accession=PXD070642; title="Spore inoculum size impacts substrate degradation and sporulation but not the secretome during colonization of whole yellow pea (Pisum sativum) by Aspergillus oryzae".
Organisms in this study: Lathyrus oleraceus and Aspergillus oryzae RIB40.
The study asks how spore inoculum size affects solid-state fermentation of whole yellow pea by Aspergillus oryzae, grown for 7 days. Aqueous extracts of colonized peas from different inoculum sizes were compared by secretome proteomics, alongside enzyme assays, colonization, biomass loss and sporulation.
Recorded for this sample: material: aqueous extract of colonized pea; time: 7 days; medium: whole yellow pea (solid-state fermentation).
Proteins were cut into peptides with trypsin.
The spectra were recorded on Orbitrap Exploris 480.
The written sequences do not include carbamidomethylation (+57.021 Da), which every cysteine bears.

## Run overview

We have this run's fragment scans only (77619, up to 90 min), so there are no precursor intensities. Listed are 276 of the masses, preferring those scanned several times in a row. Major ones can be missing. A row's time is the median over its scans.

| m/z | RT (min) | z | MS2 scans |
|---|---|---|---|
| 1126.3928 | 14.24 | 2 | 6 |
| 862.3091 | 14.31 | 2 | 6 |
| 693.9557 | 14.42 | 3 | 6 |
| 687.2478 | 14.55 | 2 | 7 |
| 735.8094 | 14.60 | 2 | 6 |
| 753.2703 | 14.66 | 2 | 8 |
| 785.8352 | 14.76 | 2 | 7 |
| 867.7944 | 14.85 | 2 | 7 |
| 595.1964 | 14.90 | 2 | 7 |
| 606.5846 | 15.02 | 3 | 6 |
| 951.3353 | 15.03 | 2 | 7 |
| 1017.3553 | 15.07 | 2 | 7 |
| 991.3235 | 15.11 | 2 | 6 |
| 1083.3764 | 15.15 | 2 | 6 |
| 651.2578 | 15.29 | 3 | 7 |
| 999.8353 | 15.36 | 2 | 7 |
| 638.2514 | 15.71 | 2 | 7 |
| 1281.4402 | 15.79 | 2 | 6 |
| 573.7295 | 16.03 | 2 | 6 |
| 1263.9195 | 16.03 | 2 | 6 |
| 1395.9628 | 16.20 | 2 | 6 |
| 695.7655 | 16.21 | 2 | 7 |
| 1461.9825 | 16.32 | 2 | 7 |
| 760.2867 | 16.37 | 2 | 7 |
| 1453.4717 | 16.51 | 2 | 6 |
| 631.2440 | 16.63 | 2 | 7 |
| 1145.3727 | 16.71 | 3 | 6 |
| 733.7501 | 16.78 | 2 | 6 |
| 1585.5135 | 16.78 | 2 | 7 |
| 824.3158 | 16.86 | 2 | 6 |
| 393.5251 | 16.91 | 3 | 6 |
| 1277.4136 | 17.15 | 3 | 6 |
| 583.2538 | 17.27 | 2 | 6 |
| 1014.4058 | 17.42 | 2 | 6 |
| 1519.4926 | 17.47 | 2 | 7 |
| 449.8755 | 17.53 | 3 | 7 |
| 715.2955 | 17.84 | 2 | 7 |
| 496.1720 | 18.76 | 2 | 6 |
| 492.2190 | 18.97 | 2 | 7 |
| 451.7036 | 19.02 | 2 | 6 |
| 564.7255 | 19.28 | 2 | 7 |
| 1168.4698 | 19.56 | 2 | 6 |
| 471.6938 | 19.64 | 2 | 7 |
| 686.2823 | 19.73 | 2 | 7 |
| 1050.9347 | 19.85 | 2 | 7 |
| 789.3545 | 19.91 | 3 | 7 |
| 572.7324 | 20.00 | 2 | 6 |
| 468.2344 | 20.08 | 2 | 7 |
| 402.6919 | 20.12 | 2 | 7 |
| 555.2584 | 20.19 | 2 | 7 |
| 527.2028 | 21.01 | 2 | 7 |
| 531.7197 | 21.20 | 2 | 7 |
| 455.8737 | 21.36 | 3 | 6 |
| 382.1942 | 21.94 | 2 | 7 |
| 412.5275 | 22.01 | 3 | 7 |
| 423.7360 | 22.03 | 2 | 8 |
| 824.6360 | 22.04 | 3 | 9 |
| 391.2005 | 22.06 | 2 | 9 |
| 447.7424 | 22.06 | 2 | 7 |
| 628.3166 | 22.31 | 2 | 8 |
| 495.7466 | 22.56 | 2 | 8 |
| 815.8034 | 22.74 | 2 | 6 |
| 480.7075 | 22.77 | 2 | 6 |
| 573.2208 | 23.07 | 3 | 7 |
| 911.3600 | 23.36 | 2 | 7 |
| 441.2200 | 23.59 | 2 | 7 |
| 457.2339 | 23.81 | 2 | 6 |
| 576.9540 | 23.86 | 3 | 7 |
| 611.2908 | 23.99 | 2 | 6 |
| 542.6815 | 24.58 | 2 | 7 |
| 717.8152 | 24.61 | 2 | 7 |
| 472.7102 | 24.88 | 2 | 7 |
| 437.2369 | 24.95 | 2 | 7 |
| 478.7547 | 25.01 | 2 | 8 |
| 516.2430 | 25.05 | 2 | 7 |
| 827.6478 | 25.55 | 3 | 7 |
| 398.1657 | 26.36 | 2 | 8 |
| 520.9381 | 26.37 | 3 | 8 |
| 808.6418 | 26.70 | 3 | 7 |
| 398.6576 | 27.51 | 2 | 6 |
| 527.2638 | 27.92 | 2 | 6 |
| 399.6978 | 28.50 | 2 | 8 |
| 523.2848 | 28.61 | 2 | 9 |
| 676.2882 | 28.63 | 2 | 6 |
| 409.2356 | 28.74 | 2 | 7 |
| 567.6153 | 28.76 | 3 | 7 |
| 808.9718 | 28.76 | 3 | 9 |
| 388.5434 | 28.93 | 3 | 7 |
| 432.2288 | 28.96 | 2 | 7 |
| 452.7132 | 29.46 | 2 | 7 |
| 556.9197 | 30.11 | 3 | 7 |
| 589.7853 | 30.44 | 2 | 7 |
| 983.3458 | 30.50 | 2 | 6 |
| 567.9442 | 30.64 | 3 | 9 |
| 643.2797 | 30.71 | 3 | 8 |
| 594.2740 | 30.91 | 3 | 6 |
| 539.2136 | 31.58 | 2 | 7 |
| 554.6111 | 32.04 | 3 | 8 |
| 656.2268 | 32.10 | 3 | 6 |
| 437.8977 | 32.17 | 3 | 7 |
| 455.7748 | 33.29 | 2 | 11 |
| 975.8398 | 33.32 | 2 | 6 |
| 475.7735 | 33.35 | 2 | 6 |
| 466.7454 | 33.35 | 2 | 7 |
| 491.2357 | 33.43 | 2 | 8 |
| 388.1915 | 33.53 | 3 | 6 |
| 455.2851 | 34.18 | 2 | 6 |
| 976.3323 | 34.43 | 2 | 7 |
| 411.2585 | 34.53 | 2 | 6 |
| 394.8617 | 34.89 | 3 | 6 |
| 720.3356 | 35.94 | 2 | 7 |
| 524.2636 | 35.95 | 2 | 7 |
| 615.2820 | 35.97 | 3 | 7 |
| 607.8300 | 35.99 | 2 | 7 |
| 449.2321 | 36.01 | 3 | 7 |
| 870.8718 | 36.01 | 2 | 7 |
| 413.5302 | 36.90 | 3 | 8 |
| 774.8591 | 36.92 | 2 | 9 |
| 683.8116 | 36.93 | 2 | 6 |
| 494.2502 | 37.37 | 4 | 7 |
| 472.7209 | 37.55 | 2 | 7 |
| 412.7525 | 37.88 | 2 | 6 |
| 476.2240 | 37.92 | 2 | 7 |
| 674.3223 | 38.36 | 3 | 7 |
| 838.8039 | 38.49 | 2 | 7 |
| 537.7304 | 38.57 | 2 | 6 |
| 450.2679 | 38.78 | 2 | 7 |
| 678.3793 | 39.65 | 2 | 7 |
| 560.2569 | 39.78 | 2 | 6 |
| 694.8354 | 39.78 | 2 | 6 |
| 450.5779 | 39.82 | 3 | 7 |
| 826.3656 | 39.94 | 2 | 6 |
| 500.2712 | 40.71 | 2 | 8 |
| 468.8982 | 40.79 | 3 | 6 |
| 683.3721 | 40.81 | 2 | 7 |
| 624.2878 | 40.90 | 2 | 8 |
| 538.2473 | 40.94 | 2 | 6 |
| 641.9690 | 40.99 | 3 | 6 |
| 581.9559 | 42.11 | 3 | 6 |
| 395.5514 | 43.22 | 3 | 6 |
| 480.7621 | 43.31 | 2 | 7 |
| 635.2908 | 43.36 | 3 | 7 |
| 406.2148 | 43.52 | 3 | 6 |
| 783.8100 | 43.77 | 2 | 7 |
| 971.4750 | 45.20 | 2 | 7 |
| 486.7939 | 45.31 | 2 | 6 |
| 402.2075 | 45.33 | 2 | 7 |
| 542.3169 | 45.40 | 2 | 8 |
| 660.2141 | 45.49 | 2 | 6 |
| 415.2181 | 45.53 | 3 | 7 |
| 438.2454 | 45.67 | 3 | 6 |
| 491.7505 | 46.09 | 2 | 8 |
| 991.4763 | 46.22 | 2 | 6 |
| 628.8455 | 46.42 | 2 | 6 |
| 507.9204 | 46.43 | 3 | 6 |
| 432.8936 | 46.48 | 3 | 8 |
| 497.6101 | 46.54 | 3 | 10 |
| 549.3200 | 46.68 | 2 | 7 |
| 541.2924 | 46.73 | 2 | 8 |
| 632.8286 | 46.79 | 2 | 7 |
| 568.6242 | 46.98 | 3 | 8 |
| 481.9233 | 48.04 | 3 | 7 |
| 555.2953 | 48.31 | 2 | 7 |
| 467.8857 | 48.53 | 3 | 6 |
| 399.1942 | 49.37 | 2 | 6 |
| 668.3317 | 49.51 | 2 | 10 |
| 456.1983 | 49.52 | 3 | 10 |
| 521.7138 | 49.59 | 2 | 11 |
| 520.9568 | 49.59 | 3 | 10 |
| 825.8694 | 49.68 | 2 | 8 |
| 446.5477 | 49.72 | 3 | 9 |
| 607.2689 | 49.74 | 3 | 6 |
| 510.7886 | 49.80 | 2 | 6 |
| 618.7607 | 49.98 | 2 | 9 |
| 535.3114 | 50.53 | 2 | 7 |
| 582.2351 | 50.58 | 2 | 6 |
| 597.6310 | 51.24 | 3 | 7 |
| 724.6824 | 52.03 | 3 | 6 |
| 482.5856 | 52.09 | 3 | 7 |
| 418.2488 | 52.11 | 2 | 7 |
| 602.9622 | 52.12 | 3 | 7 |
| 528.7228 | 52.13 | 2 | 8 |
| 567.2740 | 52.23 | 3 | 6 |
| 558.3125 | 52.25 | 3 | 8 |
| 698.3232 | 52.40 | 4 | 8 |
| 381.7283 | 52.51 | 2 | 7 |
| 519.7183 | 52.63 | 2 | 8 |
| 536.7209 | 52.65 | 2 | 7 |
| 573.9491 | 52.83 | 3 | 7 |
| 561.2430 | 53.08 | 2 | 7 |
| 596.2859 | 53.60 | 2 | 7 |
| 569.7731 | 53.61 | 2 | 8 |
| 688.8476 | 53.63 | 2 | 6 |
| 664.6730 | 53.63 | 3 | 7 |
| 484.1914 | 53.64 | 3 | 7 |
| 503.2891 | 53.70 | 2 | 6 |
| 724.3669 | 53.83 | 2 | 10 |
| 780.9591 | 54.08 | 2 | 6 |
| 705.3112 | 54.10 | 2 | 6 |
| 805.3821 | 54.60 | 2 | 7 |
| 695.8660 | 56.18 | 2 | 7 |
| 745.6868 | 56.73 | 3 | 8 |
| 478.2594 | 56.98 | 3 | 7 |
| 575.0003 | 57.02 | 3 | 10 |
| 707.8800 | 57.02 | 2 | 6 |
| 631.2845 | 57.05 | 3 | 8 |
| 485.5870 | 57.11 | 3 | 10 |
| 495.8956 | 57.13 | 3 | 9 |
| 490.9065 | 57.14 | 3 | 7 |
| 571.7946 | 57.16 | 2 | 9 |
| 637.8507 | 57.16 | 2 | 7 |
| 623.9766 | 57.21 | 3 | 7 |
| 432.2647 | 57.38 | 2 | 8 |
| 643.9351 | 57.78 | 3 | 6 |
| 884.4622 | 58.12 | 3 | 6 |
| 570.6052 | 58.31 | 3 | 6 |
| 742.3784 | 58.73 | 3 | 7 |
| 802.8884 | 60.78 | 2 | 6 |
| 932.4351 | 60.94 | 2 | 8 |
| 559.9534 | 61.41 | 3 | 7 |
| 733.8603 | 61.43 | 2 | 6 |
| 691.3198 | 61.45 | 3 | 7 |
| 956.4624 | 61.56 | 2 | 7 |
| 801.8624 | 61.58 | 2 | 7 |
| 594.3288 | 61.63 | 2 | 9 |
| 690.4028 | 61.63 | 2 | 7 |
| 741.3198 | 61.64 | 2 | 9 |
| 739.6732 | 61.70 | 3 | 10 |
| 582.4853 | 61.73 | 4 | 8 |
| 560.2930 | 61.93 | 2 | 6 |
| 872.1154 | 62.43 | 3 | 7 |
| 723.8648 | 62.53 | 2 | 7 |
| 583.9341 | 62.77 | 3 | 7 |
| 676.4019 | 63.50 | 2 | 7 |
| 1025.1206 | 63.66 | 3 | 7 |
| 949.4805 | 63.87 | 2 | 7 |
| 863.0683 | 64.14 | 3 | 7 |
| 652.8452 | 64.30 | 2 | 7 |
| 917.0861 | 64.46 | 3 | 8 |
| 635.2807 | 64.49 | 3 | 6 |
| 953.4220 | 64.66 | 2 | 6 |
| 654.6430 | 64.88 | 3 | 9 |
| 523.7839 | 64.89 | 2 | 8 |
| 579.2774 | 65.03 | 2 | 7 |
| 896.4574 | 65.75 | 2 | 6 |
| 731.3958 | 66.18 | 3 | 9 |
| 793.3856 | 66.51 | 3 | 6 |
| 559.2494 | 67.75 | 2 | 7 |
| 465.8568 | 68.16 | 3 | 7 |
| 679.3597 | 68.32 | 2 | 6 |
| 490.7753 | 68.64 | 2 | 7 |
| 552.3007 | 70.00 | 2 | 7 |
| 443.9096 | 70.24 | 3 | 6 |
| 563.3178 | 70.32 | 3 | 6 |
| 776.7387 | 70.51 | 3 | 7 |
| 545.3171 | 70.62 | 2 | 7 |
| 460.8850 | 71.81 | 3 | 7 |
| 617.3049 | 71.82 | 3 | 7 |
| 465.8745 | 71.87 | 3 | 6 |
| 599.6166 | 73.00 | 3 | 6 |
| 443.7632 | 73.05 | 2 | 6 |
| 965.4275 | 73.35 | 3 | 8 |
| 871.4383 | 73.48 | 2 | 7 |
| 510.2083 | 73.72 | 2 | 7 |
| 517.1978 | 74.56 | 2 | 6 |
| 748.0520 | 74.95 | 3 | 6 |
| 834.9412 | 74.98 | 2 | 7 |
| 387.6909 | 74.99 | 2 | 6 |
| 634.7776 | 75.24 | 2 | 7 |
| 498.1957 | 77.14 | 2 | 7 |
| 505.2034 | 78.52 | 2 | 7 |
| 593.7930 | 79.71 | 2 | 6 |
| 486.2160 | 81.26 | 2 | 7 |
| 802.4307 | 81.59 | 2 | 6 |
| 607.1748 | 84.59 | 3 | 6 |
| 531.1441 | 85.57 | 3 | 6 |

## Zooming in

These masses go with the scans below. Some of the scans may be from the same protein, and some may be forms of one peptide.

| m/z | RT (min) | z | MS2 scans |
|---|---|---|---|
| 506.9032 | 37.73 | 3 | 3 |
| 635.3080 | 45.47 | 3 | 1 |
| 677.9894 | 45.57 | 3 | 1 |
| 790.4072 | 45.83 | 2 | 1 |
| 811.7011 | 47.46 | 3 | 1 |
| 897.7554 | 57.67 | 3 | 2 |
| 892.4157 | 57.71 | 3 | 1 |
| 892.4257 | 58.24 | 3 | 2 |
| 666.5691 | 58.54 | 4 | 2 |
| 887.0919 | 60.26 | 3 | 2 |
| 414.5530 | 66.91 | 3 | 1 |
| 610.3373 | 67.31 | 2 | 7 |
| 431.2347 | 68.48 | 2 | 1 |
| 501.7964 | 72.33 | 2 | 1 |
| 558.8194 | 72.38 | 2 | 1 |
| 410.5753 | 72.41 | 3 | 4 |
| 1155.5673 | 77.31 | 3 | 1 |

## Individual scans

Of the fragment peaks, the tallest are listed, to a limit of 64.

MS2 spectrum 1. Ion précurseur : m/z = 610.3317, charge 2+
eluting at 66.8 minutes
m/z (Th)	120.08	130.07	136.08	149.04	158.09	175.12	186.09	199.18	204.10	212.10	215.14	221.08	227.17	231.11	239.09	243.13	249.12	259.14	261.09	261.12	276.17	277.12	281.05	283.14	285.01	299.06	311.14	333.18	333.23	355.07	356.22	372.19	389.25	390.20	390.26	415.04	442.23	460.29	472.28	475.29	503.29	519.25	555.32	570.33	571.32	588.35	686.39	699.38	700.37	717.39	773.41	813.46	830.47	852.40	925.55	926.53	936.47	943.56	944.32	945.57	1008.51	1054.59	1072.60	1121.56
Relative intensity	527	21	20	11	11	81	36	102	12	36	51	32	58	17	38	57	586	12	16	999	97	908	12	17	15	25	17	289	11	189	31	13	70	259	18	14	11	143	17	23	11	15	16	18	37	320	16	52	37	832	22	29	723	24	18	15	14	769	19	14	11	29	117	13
Peptide call: FELLEQALTR 0.90
Source protein: DNA, SC111 (AO090701000867, Q2U7E8)
Fragment ions: y1 (175.12) | y2 (276.17) | y3 (389.25) | y4 (460.29) | y5 (588.35) | y6 (717.39) | y7 (830.47) | y8 (943.56) | y8²⁺ (472.28) | y9 (1072.60) | b2 (277.12) | b3 (390.20) | b4 (503.29) | y1-NH3 (158.09) | y2-NH3 (259.14) | y5-H2O (570.33) | y5-NH3 (571.32) | y6-H2O (699.38) | y8-H2O (925.55) | y8-NH3 (926.53) | y9-H2O (1054.59) | b3-H2O (372.19) | a2 (249.12) | a4 (475.29) | internal LL-CO (199.18) | internal LT (215.14) | internal LL (227.17) | internal EL (243.13) | internal ELL (356.22) | internal LEQA (442.23) | immonium F (120.08)

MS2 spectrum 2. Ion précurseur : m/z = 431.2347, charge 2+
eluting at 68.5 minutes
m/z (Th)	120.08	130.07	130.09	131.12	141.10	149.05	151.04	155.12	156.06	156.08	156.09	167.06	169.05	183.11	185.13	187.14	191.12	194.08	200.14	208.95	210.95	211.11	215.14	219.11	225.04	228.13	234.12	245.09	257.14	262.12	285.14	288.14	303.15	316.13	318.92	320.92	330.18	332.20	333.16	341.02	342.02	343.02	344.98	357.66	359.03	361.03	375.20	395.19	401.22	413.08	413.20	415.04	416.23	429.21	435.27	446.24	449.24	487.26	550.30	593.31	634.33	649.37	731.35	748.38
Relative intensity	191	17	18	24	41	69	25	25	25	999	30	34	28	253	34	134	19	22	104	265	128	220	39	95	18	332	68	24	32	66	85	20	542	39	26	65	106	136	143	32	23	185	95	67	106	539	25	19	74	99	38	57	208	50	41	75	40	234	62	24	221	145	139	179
Peptide call: LNFALFH 0.99
Source protein: DNA, SC111 (AO090701000867, Q2U7E8)
Fragment ions: y1 (156.08) | y2 (303.15) | y3 (416.23) | y4 (487.26) | y5 (634.33) | y6 (748.38) | b2 (228.13) | b3 (375.20) | b4 (446.24) | y2-H2O (285.14) | y6-NH3 (731.35) | b2-NH3 (211.11) | b4-NH3 (429.21) | a2 (200.14) | internal AL (185.13) | internal FA-CO (191.12) | internal FA (219.11) | internal NF-CO (234.12) | internal NF (262.12) | internal FAL (332.20) | internal NFA (333.16) | immonium F (120.08)

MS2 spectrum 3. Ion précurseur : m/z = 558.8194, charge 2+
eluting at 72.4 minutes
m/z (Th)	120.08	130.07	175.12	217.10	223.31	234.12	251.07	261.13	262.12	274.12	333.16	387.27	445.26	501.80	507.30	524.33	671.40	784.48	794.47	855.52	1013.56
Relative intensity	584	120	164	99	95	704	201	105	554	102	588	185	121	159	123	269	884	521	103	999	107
Peptide call: NFALFHVLR 0.99
Source protein: DNA, SC111 (AO090701000867, Q2U7E8)
Fragment ions: y1 (175.12) | y3 (387.27) | y4 (524.33) | y5 (671.40) | y6 (784.48) | y7 (855.52) | y8²⁺ (501.80) | b2 (262.12) | b3 (333.16) | y4-NH3 (507.30) | a2 (234.12) | immonium F (120.08)

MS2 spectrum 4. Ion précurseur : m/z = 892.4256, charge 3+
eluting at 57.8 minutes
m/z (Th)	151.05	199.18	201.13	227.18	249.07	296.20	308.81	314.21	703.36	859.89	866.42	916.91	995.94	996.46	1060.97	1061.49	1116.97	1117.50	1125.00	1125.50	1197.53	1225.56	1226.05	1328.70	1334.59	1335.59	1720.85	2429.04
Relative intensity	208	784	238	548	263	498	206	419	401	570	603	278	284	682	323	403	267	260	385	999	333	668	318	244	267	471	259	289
Peptide call: LLSLEESANPSSLHDTDYPTW(+15.99)QR 0.35
Source protein: DNA, SC111 (AO090701000867, Q2U7E8), if the peptide is right
Fragment ions: y5 (703.36) | y6 (866.42) | y9 (1197.53) | y10 (1334.59) | y14²⁺ (859.89) | y15²⁺ (916.91) | y17²⁺ (995.94) | y19²⁺ (1125.00) | b2 (227.18) | b3 (314.21) | b3-H2O (296.20) | a2 (199.18) | y19²⁺+i (1125.50)

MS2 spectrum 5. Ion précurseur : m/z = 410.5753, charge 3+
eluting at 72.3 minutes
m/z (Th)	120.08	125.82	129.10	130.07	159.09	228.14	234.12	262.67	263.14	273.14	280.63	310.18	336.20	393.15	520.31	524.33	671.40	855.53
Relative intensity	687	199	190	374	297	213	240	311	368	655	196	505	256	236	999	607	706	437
Compared with scan 3, this peptide measures about 113.08 Da heavier. The peaks in common include that scan's y4, y5 and y7.
Peptide call: LNFALFHVLR 0.90
Source protein: DNA, SC111 (AO090701000867, Q2U7E8)
Fragment ions: y4 (524.33) | y4²⁺ (262.67) | y5 (671.40) | y5²⁺ (336.20) | y7 (855.53) | b2 (228.14) | immonium F (120.08)

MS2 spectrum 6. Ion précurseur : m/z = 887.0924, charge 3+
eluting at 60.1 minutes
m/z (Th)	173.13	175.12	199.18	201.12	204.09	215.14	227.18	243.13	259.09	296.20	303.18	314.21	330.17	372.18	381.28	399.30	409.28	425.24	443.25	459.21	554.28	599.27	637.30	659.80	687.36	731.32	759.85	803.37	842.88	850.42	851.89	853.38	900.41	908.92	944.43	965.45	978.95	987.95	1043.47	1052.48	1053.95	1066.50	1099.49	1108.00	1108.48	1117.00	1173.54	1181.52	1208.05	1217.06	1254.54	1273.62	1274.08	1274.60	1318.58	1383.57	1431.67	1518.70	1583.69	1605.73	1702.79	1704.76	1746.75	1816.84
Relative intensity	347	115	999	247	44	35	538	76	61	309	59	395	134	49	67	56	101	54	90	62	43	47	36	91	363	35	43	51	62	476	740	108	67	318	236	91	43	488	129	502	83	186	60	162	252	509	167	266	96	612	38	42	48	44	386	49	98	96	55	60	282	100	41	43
Peptide call: LLSLEESANPSSLHDTDYPTWQR 0.99
Source protein: DNA, SC111 (AO090701000867, Q2U7E8)
Fragment ions: y1 (175.12) | y2 (303.18) | y5 (687.36) | y6 (850.42) | y7 (965.45) | y8 (1066.50) | y9 (1181.52) | y10 (1318.58) | y10²⁺ (659.80) | y11 (1431.67) | y12 (1518.70) | y12²⁺ (759.85) | y13 (1605.73) | y13²⁺ (803.37) | y14 (1702.79) | y14²⁺ (851.89) | y15 (1816.84) | y15²⁺ (908.92) | y16²⁺ (944.43) | y17²⁺ (987.95) | y18²⁺ (1052.48) | y19²⁺ (1117.00) | y20²⁺ (1173.54) | y21²⁺ (1217.06) | b2 (227.18) | b3 (314.21) | y14-H2O²⁺ (842.88) | y15-NH3²⁺ (900.41) | y17-H2O²⁺ (978.95) | y18-H2O²⁺ (1043.47) | y19-H2O²⁺ (1108.00) | y19-NH3²⁺ (1108.48) | y21-H2O²⁺ (1208.05) | b3-H2O (296.20) | b4-H2O (409.28) | a2 (199.18) | internal LS-CO (173.13) | internal LS (201.12) | internal LE-CO (215.14) | internal LE (243.13) | internal EE (259.09) | internal SLE (330.17) | internal LEE (372.18) | internal LSLE (443.25) | internal SLEE (459.21) | internal PSSLHD (637.30)

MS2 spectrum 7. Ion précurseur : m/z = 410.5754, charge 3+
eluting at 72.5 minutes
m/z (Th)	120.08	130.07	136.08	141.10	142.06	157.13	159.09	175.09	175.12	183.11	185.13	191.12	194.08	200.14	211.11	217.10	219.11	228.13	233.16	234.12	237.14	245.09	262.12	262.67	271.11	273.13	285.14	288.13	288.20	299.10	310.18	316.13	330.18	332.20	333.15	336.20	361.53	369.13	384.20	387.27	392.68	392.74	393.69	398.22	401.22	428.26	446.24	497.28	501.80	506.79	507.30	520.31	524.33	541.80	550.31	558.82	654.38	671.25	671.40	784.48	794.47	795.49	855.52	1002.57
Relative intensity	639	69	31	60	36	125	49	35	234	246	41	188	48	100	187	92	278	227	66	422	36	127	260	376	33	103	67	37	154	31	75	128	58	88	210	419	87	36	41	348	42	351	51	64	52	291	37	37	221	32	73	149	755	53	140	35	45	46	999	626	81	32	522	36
The same precursor as scan 5 and at about the same time. Shared peaks include scan 5's b2, y4, y4²⁺, y5, y5²⁺ and y7.
Peptide call: LNFALFHVLR 0.99
Source protein: DNA, SC111 (AO090701000867, Q2U7E8)
Fragment ions: y1 (175.12) | y2 (288.20) | y3 (387.27) | y4 (524.33) | y4²⁺ (262.67) | y5 (671.40) | y5²⁺ (336.20) | y6 (784.48) | y6²⁺ (392.74) | y7 (855.52) | y7²⁺ (428.26) | y8²⁺ (501.80) | y9²⁺ (558.82) | b2 (228.13) | b4 (446.24) | y4-NH3 (507.30) | y9-NH3²⁺ (550.31) | b2-NH3 (211.11) | a2 (200.14) | internal AL-CO (157.13) | internal AL (185.13) | internal FA-CO (191.12) | internal FA (219.11) | internal NF-CO (234.12) | internal HV (237.14) | internal NF (262.12) | internal FH (285.14) | internal FAL (332.20) | internal NFA (333.15) | internal FHV (384.20) | internal LFH (398.22) | internal LFHV (497.28) | immonium F (120.08)

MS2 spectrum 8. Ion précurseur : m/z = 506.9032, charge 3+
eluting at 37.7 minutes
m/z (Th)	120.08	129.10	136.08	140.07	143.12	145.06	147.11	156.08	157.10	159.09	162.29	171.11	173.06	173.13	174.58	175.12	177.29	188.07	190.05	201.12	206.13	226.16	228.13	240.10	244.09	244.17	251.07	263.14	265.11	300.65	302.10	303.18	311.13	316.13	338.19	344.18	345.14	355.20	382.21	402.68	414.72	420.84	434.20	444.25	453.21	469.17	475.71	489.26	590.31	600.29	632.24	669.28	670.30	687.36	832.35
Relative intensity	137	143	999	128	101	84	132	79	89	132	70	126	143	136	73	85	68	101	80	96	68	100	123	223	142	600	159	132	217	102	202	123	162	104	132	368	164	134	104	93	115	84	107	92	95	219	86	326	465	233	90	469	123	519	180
Compared with scan 6, the neutral mass is about 1140.57 Da lighter. Shared peaks include scan 6's y1, y2 and y5.
Peptide call: SLHDTDYPTWQR 0.99
Source protein: DNA, SC111 (AO090701000867, Q2U7E8)
Fragment ions: y1 (175.12) | y2 (303.18) | y3 (489.26) | y4 (590.31) | y5 (687.36) | y5²⁺ (344.18) | b2 (201.12) | b3 (338.19) | b4 (453.21) | b6 (669.28) | b7 (832.35) | a2 (173.13) | internal HDTD (469.17) | immonium Y (136.08) | immonium W (159.09)

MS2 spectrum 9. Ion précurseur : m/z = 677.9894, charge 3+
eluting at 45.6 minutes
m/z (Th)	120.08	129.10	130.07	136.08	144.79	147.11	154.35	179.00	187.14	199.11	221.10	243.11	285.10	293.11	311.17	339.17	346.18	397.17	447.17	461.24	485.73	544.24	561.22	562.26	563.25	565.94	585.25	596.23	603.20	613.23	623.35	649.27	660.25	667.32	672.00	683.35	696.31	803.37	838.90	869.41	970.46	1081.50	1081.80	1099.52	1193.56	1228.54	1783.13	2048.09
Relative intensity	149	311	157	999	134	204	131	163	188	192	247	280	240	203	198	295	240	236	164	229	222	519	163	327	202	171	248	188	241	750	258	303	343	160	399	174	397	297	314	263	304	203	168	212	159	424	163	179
Peptide call: QNLATLYEETGEHAQAEK 0.99
Source protein: DNA, SC111 (AO090701000867, Q2U7E8)
Fragment ions: y1 (147.11) | y6 (683.35) | y8 (869.41) | y9 (970.46) | y9²⁺ (485.73) | y11 (1228.54) | y12²⁺ (696.31) | y14²⁺ (803.37) | y15²⁺ (838.90) | b2 (243.11) | y1-H2O (129.10) | y10-H2O (1081.50) | b3-NH3 (339.17) | b6-H2O (623.35) | p-H2O³⁺ (672.00) | internal YE (293.11) | immonium Y (136.08)

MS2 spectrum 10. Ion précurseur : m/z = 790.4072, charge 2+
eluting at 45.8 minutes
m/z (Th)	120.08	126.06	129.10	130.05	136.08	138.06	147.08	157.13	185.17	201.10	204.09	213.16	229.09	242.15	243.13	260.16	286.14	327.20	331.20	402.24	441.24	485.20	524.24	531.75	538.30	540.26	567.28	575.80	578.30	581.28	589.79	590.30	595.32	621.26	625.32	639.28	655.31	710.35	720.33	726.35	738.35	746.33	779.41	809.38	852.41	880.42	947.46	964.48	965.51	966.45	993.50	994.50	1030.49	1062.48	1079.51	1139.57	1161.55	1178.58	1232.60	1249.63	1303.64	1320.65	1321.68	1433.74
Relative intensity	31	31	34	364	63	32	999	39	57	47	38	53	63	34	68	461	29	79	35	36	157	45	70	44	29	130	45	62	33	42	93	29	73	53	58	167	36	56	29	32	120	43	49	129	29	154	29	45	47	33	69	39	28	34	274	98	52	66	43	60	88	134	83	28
Peptide call: LVNNPGPSGQDVAALQ 0.99
Source protein: DNA, SC111 (AO090701000867, Q2U7E8)
Fragment ions: y1 (147.08) | y2 (260.16) | y3 (331.20) | y4 (402.24) | y12 (1139.57) | b2 (213.16) | b3 (327.20) | b4 (441.24) | b5 (538.30) | b6 (595.32) | b8 (779.41) | b10 (964.48) | b11 (1079.51) | b12 (1178.58) | b13 (1249.63) | b14 (1320.65) | b15 (1433.74) | y1-NH3 (130.05) | y2-H2O (242.15) | y2-NH3 (243.13) | b6-NH3 (578.30) | b10-NH3 (947.46) | b11-NH3 (1062.48) | b12-NH3 (1161.55) | b13-NH3 (1232.60) | b14-NH3 (1303.64) | a2 (185.17) | internal NN-CO (201.10) | internal NN (229.09) | internal DVA (286.14) | internal PSGQD (485.20) | internal PGPSGQ (524.24)

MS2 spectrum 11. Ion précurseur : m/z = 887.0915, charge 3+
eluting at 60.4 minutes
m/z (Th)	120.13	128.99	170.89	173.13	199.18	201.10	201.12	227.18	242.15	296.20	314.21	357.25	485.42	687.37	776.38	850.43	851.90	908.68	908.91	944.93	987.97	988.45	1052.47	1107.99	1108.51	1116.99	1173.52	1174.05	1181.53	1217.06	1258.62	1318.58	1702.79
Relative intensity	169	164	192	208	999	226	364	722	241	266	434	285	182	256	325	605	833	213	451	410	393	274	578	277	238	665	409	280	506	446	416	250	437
Same precursor as scan 6 and at about the same time. Recurring here: scan 6's y14, y14²⁺, y15²⁺, y17²⁺, y18²⁺, y19²⁺, y20²⁺ and y21²⁺.
Peptide call: LLSLEESANPSSLHDTDYPTWQR 0.99
Source protein: DNA, SC111 (AO090701000867, Q2U7E8)
Fragment ions: y5 (687.37) | y6 (850.43) | y9 (1181.53) | y10 (1318.58) | y14 (1702.79) | y14²⁺ (851.90) | y15²⁺ (908.91) | y17²⁺ (987.97) | y18²⁺ (1052.47) | y19²⁺ (1116.99) | y20²⁺ (1173.52) | y21²⁺ (1217.06) | b2 (227.18) | b3 (314.21) | y19-H2O²⁺ (1107.99) | b3-H2O (296.20) | a2 (199.18) | internal LS-CO (173.13) | internal LS (201.12)

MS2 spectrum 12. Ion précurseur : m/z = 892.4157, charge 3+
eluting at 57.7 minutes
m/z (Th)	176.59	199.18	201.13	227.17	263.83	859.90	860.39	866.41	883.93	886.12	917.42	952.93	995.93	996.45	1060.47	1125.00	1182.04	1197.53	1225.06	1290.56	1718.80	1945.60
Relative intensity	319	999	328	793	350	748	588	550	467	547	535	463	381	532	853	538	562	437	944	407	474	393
Peptide call: LLSLEESANPSSLHDTDYPTW(+15.99)QR 0.35
Source protein: DNA, SC111 (AO090701000867, Q2U7E8), if the peptide is right
Fragment ions: y6 (866.41) | y9 (1197.53) | y14 (1718.80) | y14²⁺ (859.90) | y17²⁺ (995.93) | y18²⁺ (1060.47) | y19²⁺ (1125.00) | y21²⁺ (1225.06) | b2 (227.17) | a2 (199.18) | internal LS (201.13)

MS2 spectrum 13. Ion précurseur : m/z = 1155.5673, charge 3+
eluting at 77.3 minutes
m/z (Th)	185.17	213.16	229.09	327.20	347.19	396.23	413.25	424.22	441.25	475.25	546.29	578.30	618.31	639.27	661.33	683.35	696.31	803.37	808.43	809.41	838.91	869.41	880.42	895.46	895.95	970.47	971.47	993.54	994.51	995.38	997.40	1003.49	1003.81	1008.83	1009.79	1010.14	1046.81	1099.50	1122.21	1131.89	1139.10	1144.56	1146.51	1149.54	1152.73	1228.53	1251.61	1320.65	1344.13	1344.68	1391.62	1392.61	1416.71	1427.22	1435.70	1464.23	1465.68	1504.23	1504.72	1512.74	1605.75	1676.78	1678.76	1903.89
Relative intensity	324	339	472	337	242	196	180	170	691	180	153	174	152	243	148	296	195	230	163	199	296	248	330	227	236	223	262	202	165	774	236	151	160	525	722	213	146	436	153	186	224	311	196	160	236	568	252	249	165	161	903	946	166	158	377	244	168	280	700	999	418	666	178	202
Against scan 9, this peptide measures about 1432.73 Da heavier. Recurring here: scan 9's y6, y8, y9, y11, y12²⁺ and y14²⁺.
Peptide call: LVNNPGPSGQDVAALQNLATLYEETGEHAQAEK 0.99
Source protein: DNA, SC111 (AO090701000867, Q2U7E8)
Fragment ions: y3 (347.19) | y4 (475.25) | y5 (546.29) | y6 (683.35) | y8 (869.41) | y9 (970.47) | y10 (1099.50) | y11 (1228.53) | y12 (1391.62) | y12²⁺ (696.31) | y14 (1605.75) | y14²⁺ (803.37) | y15 (1676.78) | y17 (1903.89) | y27²⁺ (1435.70) | y28²⁺ (1464.23) | y29²⁺ (1512.74) | b2 (213.16) | b3 (327.20) | b4 (441.25) | b14 (1320.65) | y29-NH3²⁺ (1504.23) | b4-NH3 (424.22) | b6-NH3 (578.30) | b15-NH3 (1416.71) | a2 (185.17) | a4 (413.25) | internal NN (229.09) | y9+i (971.47) | y12+i (1392.61) | y29-NH3²⁺+i (1504.72)

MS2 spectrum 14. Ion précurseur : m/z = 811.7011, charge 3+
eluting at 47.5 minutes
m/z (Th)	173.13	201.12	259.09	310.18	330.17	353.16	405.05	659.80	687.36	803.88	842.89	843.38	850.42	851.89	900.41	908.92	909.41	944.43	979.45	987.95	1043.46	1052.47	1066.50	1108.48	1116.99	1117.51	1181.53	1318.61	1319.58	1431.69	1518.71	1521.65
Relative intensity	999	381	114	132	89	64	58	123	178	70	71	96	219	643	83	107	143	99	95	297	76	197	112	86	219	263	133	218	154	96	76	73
Compared with scan 11, this peptide measures about 226.17 Da lighter. Recurring here: scan 11's y5, y6, y9, y14²⁺, y15²⁺, y17²⁺, y18²⁺ and y19²⁺.
Peptide call: SLEESANPSSLHDTDYPTWQR 0.99
Source protein: DNA, SC111 (AO090701000867, Q2U7E8)
Fragment ions: y5 (687.36) | y6 (850.42) | y8 (1066.50) | y9 (1181.53) | y10²⁺ (659.80) | y11 (1431.69) | y12 (1518.71) | y14²⁺ (851.89) | y15²⁺ (908.92) | y16²⁺ (944.43) | y17²⁺ (987.95) | y18²⁺ (1052.47) | y19²⁺ (1116.99) | b2 (201.12) | b3 (330.17) | y14-H2O²⁺ (842.89) | y14-NH3²⁺ (843.38) | y15-NH3²⁺ (900.41) | y17-NH3²⁺ (979.45) | y18-H2O²⁺ (1043.46) | y19-NH3²⁺ (1108.48) | a2 (173.13) | internal EE (259.09) | y15²⁺+i (909.41)

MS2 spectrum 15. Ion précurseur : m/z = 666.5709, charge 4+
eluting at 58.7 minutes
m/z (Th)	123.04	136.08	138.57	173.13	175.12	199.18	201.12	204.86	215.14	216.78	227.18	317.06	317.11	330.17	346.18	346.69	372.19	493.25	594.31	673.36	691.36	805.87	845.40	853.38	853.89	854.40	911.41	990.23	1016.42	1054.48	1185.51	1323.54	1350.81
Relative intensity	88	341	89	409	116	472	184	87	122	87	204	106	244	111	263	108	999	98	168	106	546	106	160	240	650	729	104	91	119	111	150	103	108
Peptide call: LLSLEESANPSSLHDTDYPTW(+3.99)QR 0.40
Source protein: DNA, SC111 (AO090701000867, Q2U7E8), if the peptide is right
Fragment ions: y1 (175.12) | y3 (493.25) | y4 (594.31) | y5 (691.36) | y5²⁺ (346.18) | y9 (1185.51) | y14²⁺ (853.89) | y18²⁺ (1054.48) | b2 (227.18) | a2 (199.18) | internal LS-CO (173.13) | internal LS (201.12) | internal SLE (330.17) | immonium Y (136.08)

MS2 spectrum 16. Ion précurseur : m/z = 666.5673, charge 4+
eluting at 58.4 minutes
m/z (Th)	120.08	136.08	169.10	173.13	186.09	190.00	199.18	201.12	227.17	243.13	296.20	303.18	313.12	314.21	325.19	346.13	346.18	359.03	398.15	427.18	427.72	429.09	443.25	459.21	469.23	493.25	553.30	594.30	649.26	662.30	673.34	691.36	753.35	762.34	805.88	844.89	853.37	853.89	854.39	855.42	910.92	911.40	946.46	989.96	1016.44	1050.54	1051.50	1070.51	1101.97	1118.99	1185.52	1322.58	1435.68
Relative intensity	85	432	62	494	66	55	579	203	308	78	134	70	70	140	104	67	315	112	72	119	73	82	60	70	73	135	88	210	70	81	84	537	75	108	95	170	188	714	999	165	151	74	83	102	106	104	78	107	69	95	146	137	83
Against scan 6, the neutral mass is about 3.98 Da heavier. The peaks in common include scan 6's b2, b3 and y2. Shifted by that mass, divided by the ion's charge: scan 6's y5 to 691.36, y9 to 1185.52, y10 to 1322.58, y11 to 1435.68, y14²⁺ to 853.89.
Peptide call: LLSLEESANPSSLHDTDYPTW(+3.99)QR 0.90
Source protein: DNA, SC111 (AO090701000867, Q2U7E8)
Fragment ions: y2 (303.18) | y3 (493.25) | y4 (594.30) | y5 (691.36) | y5²⁺ (346.18) | y6²⁺ (427.72) | y8 (1070.51) | y9 (1185.52) | y10 (1322.58) | y11 (1435.68) | y14²⁺ (853.89) | y15²⁺ (910.92) | y17²⁺ (989.96) | y19²⁺ (1118.99) | b2 (227.17) | b3 (314.21) | y5-H2O (673.34) | y12-NH3²⁺ (753.35) | y14-H2O²⁺ (844.89) | b3-H2O (296.20) | a2 (199.18) | p-NH3⁴⁺ (662.30) | internal LS-CO (173.13) | internal AN (186.09) | internal LS (201.12) | internal LE (243.13) | internal LSLE (443.25) | immonium Y (136.08) | y14²⁺+i (854.39)

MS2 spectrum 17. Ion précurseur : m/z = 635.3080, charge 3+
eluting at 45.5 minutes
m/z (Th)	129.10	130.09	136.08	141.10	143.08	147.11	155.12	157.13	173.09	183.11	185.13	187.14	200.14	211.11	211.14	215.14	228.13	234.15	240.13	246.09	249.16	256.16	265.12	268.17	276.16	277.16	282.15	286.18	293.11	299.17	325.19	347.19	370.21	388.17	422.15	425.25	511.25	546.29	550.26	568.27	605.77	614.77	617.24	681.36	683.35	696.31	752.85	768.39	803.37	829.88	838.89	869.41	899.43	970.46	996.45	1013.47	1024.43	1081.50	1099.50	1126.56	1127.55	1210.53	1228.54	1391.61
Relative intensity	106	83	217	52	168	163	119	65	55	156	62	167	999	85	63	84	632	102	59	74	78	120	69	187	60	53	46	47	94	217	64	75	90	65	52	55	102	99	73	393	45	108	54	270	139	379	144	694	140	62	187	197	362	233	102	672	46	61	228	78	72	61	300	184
Compared with scan 9, this peptide measures about 128.04 Da lighter. The peaks in common include that scan's y1, y6, y8, y9, y11, y12²⁺, y14²⁺ and y15²⁺.
Peptide call: NLATLYEETGEHAQAEK 0.99
Source protein: DNA, SC111 (AO090701000867, Q2U7E8)
Fragment ions: y1 (147.11) | y2 (276.16) | y3 (347.19) | y5 (546.29) | y6 (683.35) | y8 (869.41) | y9 (970.46) | y10 (1099.50) | y10²⁺ (550.26) | y11 (1228.54) | y11²⁺ (614.77) | y12 (1391.61) | y12²⁺ (696.31) | y13²⁺ (752.85) | y14²⁺ (803.37) | y15²⁺ (838.89) | b2 (228.13) | b3 (299.17) | y1-H2O (129.10) | y1-NH3 (130.09) | y10-H2O (1081.50) | y11-H2O (1210.53) | y11-H2O²⁺ (605.77) | y15-H2O²⁺ (829.88) | b2-NH3 (211.11) | b3-NH3 (282.15) | a2 (200.14) | internal LA-CO (157.13) | internal AT (173.09) | internal LA (185.13) | internal TL-CO (187.14) | internal TL (215.14) | internal LY-CO (249.16) | internal YE-CO (265.12) | internal LAT-H2O (268.17) | internal LY (277.16) | internal LAT (286.18) | internal YE (293.11) | internal YEE (422.15) | immonium Y (136.08)

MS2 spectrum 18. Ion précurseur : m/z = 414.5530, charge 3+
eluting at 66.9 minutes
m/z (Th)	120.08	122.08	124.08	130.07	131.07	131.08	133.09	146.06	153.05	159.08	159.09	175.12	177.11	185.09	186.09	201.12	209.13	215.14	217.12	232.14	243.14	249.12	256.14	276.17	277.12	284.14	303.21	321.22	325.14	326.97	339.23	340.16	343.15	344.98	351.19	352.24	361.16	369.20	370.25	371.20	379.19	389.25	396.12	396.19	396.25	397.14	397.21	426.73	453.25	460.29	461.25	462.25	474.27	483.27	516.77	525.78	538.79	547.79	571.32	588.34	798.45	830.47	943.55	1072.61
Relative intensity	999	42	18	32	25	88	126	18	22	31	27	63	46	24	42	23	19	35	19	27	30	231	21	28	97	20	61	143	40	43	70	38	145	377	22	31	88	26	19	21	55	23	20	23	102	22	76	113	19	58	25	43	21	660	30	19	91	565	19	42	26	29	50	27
Against scan 1, the neutral mass is about 21.99 Da heavier. Shared peaks include scan 1's b2, y1, y2, y3, y4 and y5. Moved by the same mass, divided by the ion's charge: scan 1's y8²⁺ to 483.27.
Peptide call: FELLEQALTR with a sodium ion in place of a proton (+21.982 Da); the site is not settled 0.90
Source protein: DNA, SC111 (AO090701000867, Q2U7E8)
Fragment ions: y1 (175.12) | y2 (276.17) | y3 (389.25) | y4 (460.29) | y5 (588.34) | y7²⁺ (426.73) | y8²⁺ (483.27) | y9²⁺ (547.79) | b2 (277.12) | y5-NH3 (571.32) | y8-H2O²⁺ (474.27) | y9-H2O²⁺ (538.79) | a2 (249.12) | internal LT (215.14) | internal EL (243.14) | immonium F (120.08)

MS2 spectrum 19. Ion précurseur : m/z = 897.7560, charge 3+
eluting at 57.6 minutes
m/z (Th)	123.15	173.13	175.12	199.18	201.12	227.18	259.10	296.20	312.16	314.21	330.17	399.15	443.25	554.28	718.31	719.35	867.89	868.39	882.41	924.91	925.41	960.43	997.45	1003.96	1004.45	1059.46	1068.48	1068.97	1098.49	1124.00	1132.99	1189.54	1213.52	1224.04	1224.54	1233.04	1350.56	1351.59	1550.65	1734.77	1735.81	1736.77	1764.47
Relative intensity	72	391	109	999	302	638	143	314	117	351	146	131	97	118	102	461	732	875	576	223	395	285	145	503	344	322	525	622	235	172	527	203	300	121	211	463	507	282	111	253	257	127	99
Compared with scan 6, this peptide measures about 31.99 Da heavier. Recurring here: scan 6's b2, b3 and y1. Shifted by that mass: that scan's y5 to 719.35, y6 to 882.41, y7 to 997.45, y8 to 1098.49, y9 to 1213.52.
Peptide call: LLSLEESANPSSLHDTDYPTW(+31.99)QR 0.85
Source protein: DNA, SC111 (AO090701000867, Q2U7E8)
Fragment ions: y1 (175.12) | y5 (719.35) | y6 (882.41) | y7 (997.45) | y8 (1098.49) | y9 (1213.52) | y10 (1350.56) | y14 (1734.77) | y14²⁺ (867.89) | y15²⁺ (924.91) | y16²⁺ (960.43) | y17²⁺ (1003.96) | y18²⁺ (1068.48) | y19²⁺ (1132.99) | y20²⁺ (1189.54) | y21²⁺ (1233.04) | b2 (227.18) | b3 (314.21) | y18-H2O²⁺ (1059.46) | y19-H2O²⁺ (1124.00) | y21-H2O²⁺ (1224.04) | y21-NH3²⁺ (1224.54) | b3-H2O (296.20) | a2 (199.18) | internal LS-CO (173.13) | internal LS (201.12) | internal EE (259.10) | internal SLE (330.17) | y14²⁺+i (868.39)

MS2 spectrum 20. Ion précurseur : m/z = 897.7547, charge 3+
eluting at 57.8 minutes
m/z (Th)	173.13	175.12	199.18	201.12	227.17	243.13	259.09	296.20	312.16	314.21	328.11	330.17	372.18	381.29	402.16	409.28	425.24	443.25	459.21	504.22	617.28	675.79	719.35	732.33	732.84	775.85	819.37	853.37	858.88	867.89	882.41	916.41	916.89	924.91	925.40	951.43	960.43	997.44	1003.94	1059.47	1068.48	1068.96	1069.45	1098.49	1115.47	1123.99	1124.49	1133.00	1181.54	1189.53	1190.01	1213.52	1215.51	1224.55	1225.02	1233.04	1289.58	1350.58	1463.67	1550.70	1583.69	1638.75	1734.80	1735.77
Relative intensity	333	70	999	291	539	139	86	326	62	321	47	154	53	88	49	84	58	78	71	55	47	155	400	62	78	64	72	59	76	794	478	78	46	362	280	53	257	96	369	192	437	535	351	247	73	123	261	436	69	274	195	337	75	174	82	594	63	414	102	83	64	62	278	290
Same precursor as scan 19 and at about the same time. The peaks in common include scan 19's y14²⁺, y15²⁺, y16²⁺, y17²⁺, y18²⁺, y19²⁺, y20²⁺ and y21²⁺.
Peptide call: LLSLEESANPSSLHDTDYPTW(+31.99)QR 0.85
Source protein: DNA, SC111 (AO090701000867, Q2U7E8)
Fragment ions: y1 (175.12) | y5 (719.35) | y6 (882.41) | y7 (997.44) | y8 (1098.49) | y9 (1213.52) | y10 (1350.58) | y10²⁺ (675.79) | y11 (1463.67) | y11²⁺ (732.33) | y12 (1550.70) | y12²⁺ (775.85) | y13²⁺ (819.37) | y14 (1734.80) | y14²⁺ (867.89) | y15²⁺ (924.91) | y16²⁺ (960.43) | y17²⁺ (1003.94) | y18²⁺ (1068.48) | y19²⁺ (1133.00) | y20²⁺ (1189.53) | y21²⁺ (1233.04) | y22²⁺ (1289.58) | b2 (227.17) | b3 (314.21) | y3-NH3 (504.22) | y14-H2O²⁺ (858.88) | y15-NH3²⁺ (916.41) | y16-H2O²⁺ (951.43) | y18-H2O²⁺ (1059.47) | y19-H2O²⁺ (1123.99) | y19-NH3²⁺ (1124.49) | y21-NH3²⁺ (1224.55) | b3-H2O (296.20) | b4-H2O (409.28) | a2 (199.18) | internal LS-CO (173.13) | internal LS (201.12) | internal LE (243.13) | internal EE (259.09) | internal SLE-H2O (312.16) | internal SLE (330.17) | internal LEE (372.18) | internal LSLE (443.25) | internal SLEE (459.21)

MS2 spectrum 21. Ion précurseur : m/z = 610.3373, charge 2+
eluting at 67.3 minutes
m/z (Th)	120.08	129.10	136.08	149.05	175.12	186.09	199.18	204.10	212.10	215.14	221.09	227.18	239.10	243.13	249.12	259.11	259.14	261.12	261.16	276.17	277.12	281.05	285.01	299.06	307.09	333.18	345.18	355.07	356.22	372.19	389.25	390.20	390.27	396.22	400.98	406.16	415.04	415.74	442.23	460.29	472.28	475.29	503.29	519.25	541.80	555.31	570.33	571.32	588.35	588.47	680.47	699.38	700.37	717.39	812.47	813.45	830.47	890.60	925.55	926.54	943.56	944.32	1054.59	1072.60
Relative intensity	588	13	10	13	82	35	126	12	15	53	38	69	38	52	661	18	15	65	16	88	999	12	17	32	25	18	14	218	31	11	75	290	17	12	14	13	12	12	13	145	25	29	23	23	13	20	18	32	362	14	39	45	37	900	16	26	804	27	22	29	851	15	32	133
Same precursor as scan 1 and at about the same time. Recurring here: scan 1's y3, y4, y5, y6, y7, y8, y8²⁺ and y9.
Peptide call: FELLEQALTR 0.99
Source protein: DNA, SC111 (AO090701000867, Q2U7E8)
Fragment ions: y1 (175.12) | y2 (276.17) | y3 (389.25) | y4 (460.29) | y5 (588.35) | y6 (717.39) | y7 (830.47) | y7²⁺ (415.74) | y8 (943.56) | y8²⁺ (472.28) | y9 (1072.60) | b2 (277.12) | b3 (390.20) | b4 (503.29) | y2-NH3 (259.14) | y5-H2O (570.33) | y5-NH3 (571.32) | y6-H2O (699.38) | y7-H2O (812.47) | y7-NH3 (813.45) | y8-H2O (925.55) | y8-NH3 (926.54) | y9-H2O (1054.59) | b2-H2O (259.11) | a2 (249.12) | a4 (475.29) | internal LL-CO (199.18) | internal LT (215.14) | internal LL (227.18) | internal EL (243.13) | internal ELL (356.22) | internal LEQA (442.23) | immonium F (120.08)

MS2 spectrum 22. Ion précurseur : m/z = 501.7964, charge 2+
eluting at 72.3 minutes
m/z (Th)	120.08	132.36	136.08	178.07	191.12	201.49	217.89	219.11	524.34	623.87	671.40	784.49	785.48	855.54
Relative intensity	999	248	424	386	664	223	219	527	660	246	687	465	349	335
Relative to scan 3, this peptide measures about 114.05 Da lighter. Shared peaks include that scan's y4, y5 and y6. Shifted by that mass: that scan's b3 to 219.11 (b2 here).
Peptide call: FALFHVLR 0.80
Source protein: DNA, SC111 (AO090701000867, Q2U7E8), if the peptide is right
Fragment ions: y4 (524.34) | y5 (671.40) | y6 (784.49) | b2 (219.11) | a2 (191.12) | immonium F (120.08)

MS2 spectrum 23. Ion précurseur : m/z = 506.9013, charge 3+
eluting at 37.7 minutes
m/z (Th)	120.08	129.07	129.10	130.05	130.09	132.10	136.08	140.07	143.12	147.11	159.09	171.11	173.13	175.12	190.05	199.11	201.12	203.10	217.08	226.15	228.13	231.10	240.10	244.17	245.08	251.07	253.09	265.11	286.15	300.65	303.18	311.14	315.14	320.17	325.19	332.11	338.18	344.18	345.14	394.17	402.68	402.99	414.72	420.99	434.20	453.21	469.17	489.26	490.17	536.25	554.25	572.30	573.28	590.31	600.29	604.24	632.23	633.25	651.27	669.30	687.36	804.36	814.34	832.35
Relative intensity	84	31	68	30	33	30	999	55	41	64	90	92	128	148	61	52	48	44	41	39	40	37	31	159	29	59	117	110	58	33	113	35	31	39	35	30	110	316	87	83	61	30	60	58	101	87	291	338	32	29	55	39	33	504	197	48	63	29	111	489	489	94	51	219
Same precursor as scan 8 and at about the same time. The peaks in common include that scan's b4, b7, y1, y2, y3, y4, y5 and y5²⁺.
Peptide call: SLHDTDYPTWQR 0.99
Source protein: DNA, SC111 (AO090701000867, Q2U7E8)
Fragment ions: y1 (175.12) | y2 (303.18) | y3 (489.26) | y4 (590.31) | y5 (687.36) | y5²⁺ (344.18) | b2 (201.12) | b3 (338.18) | b4 (453.21) | b5 (554.25) | b7 (832.35) | y2-NH3 (286.15) | y4-NH3 (573.28) | b3-H2O (320.17) | b5-H2O (536.25) | b6-H2O (651.27) | b7-H2O (814.34) | a2 (173.13) | a7 (804.36) | internal PT-CO (171.11) | internal PT (199.11) | internal DT (217.08) | internal HD (253.09) | internal DTD (332.11) | internal HDTD (469.17) | immonium Y (136.08) | immonium W (159.09)

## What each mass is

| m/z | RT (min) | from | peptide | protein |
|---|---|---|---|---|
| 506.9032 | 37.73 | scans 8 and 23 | SLHDTDYPTWQR | DNA, SC111 (Q2U7E8) |
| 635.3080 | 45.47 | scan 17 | NLATLYEETGEHAQAEK | DNA, SC111 (Q2U7E8) |
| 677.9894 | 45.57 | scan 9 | QNLATLYEETGEHAQAEK | DNA, SC111 (Q2U7E8) |
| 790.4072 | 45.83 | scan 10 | LVNNPGPSGQDVAALQ | DNA, SC111 (Q2U7E8) |
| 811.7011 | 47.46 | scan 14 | SLEESANPSSLHDTDYPTWQR | DNA, SC111 (Q2U7E8) |
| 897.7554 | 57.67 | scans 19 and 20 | LLSLEESANPSSLHDTDYPTW(+31.99)QR | DNA, SC111 (Q2U7E8) |
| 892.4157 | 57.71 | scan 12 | LLSLEESANPSSLHDTDYPTW(+15.99)QR (only a guess) | DNA, SC111 (Q2U7E8), if the peptide is right |
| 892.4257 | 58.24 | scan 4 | LLSLEESANPSSLHDTDYPTW(+15.99)QR (only a guess) | DNA, SC111 (Q2U7E8), if the peptide is right |
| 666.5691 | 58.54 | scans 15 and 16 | LLSLEESANPSSLHDTDYPTW(+3.99)QR | DNA, SC111 (Q2U7E8) |
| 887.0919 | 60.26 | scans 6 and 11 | LLSLEESANPSSLHDTDYPTWQR | DNA, SC111 (Q2U7E8) |
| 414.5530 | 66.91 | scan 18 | FELLEQALTR plus a sodium ion in place of a proton (+21.982 Da), site not determined | DNA, SC111 (Q2U7E8) |
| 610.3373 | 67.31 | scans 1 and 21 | FELLEQALTR | DNA, SC111 (Q2U7E8) |
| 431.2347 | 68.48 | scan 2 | LNFALFH | DNA, SC111 (Q2U7E8) |
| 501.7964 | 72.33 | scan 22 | FALFHVLR (uncertain) | DNA, SC111 (Q2U7E8), if the peptide is right |
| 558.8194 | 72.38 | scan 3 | NFALFHVLR | DNA, SC111 (Q2U7E8) |
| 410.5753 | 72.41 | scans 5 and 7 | LNFALFHVLR | DNA, SC111 (Q2U7E8) |
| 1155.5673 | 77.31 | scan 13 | LVNNPGPSGQDVAALQNLATLYEETGEHAQAEK | DNA, SC111 (Q2U7E8) |

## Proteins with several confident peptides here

- Scans 1, 2, 3, 5, 6, 7, 8, 9, 10, 11, 13, 14, 16, 17, 18, 19, 20, 21 and 23: 11 peptides of DNA, SC111 (AO090701000867, Q2U7E8). These scans cover residues 51-60, 62-94 and 109-141 of its 222 residues. Scans 4, 12, 15 and 22 may belong here too.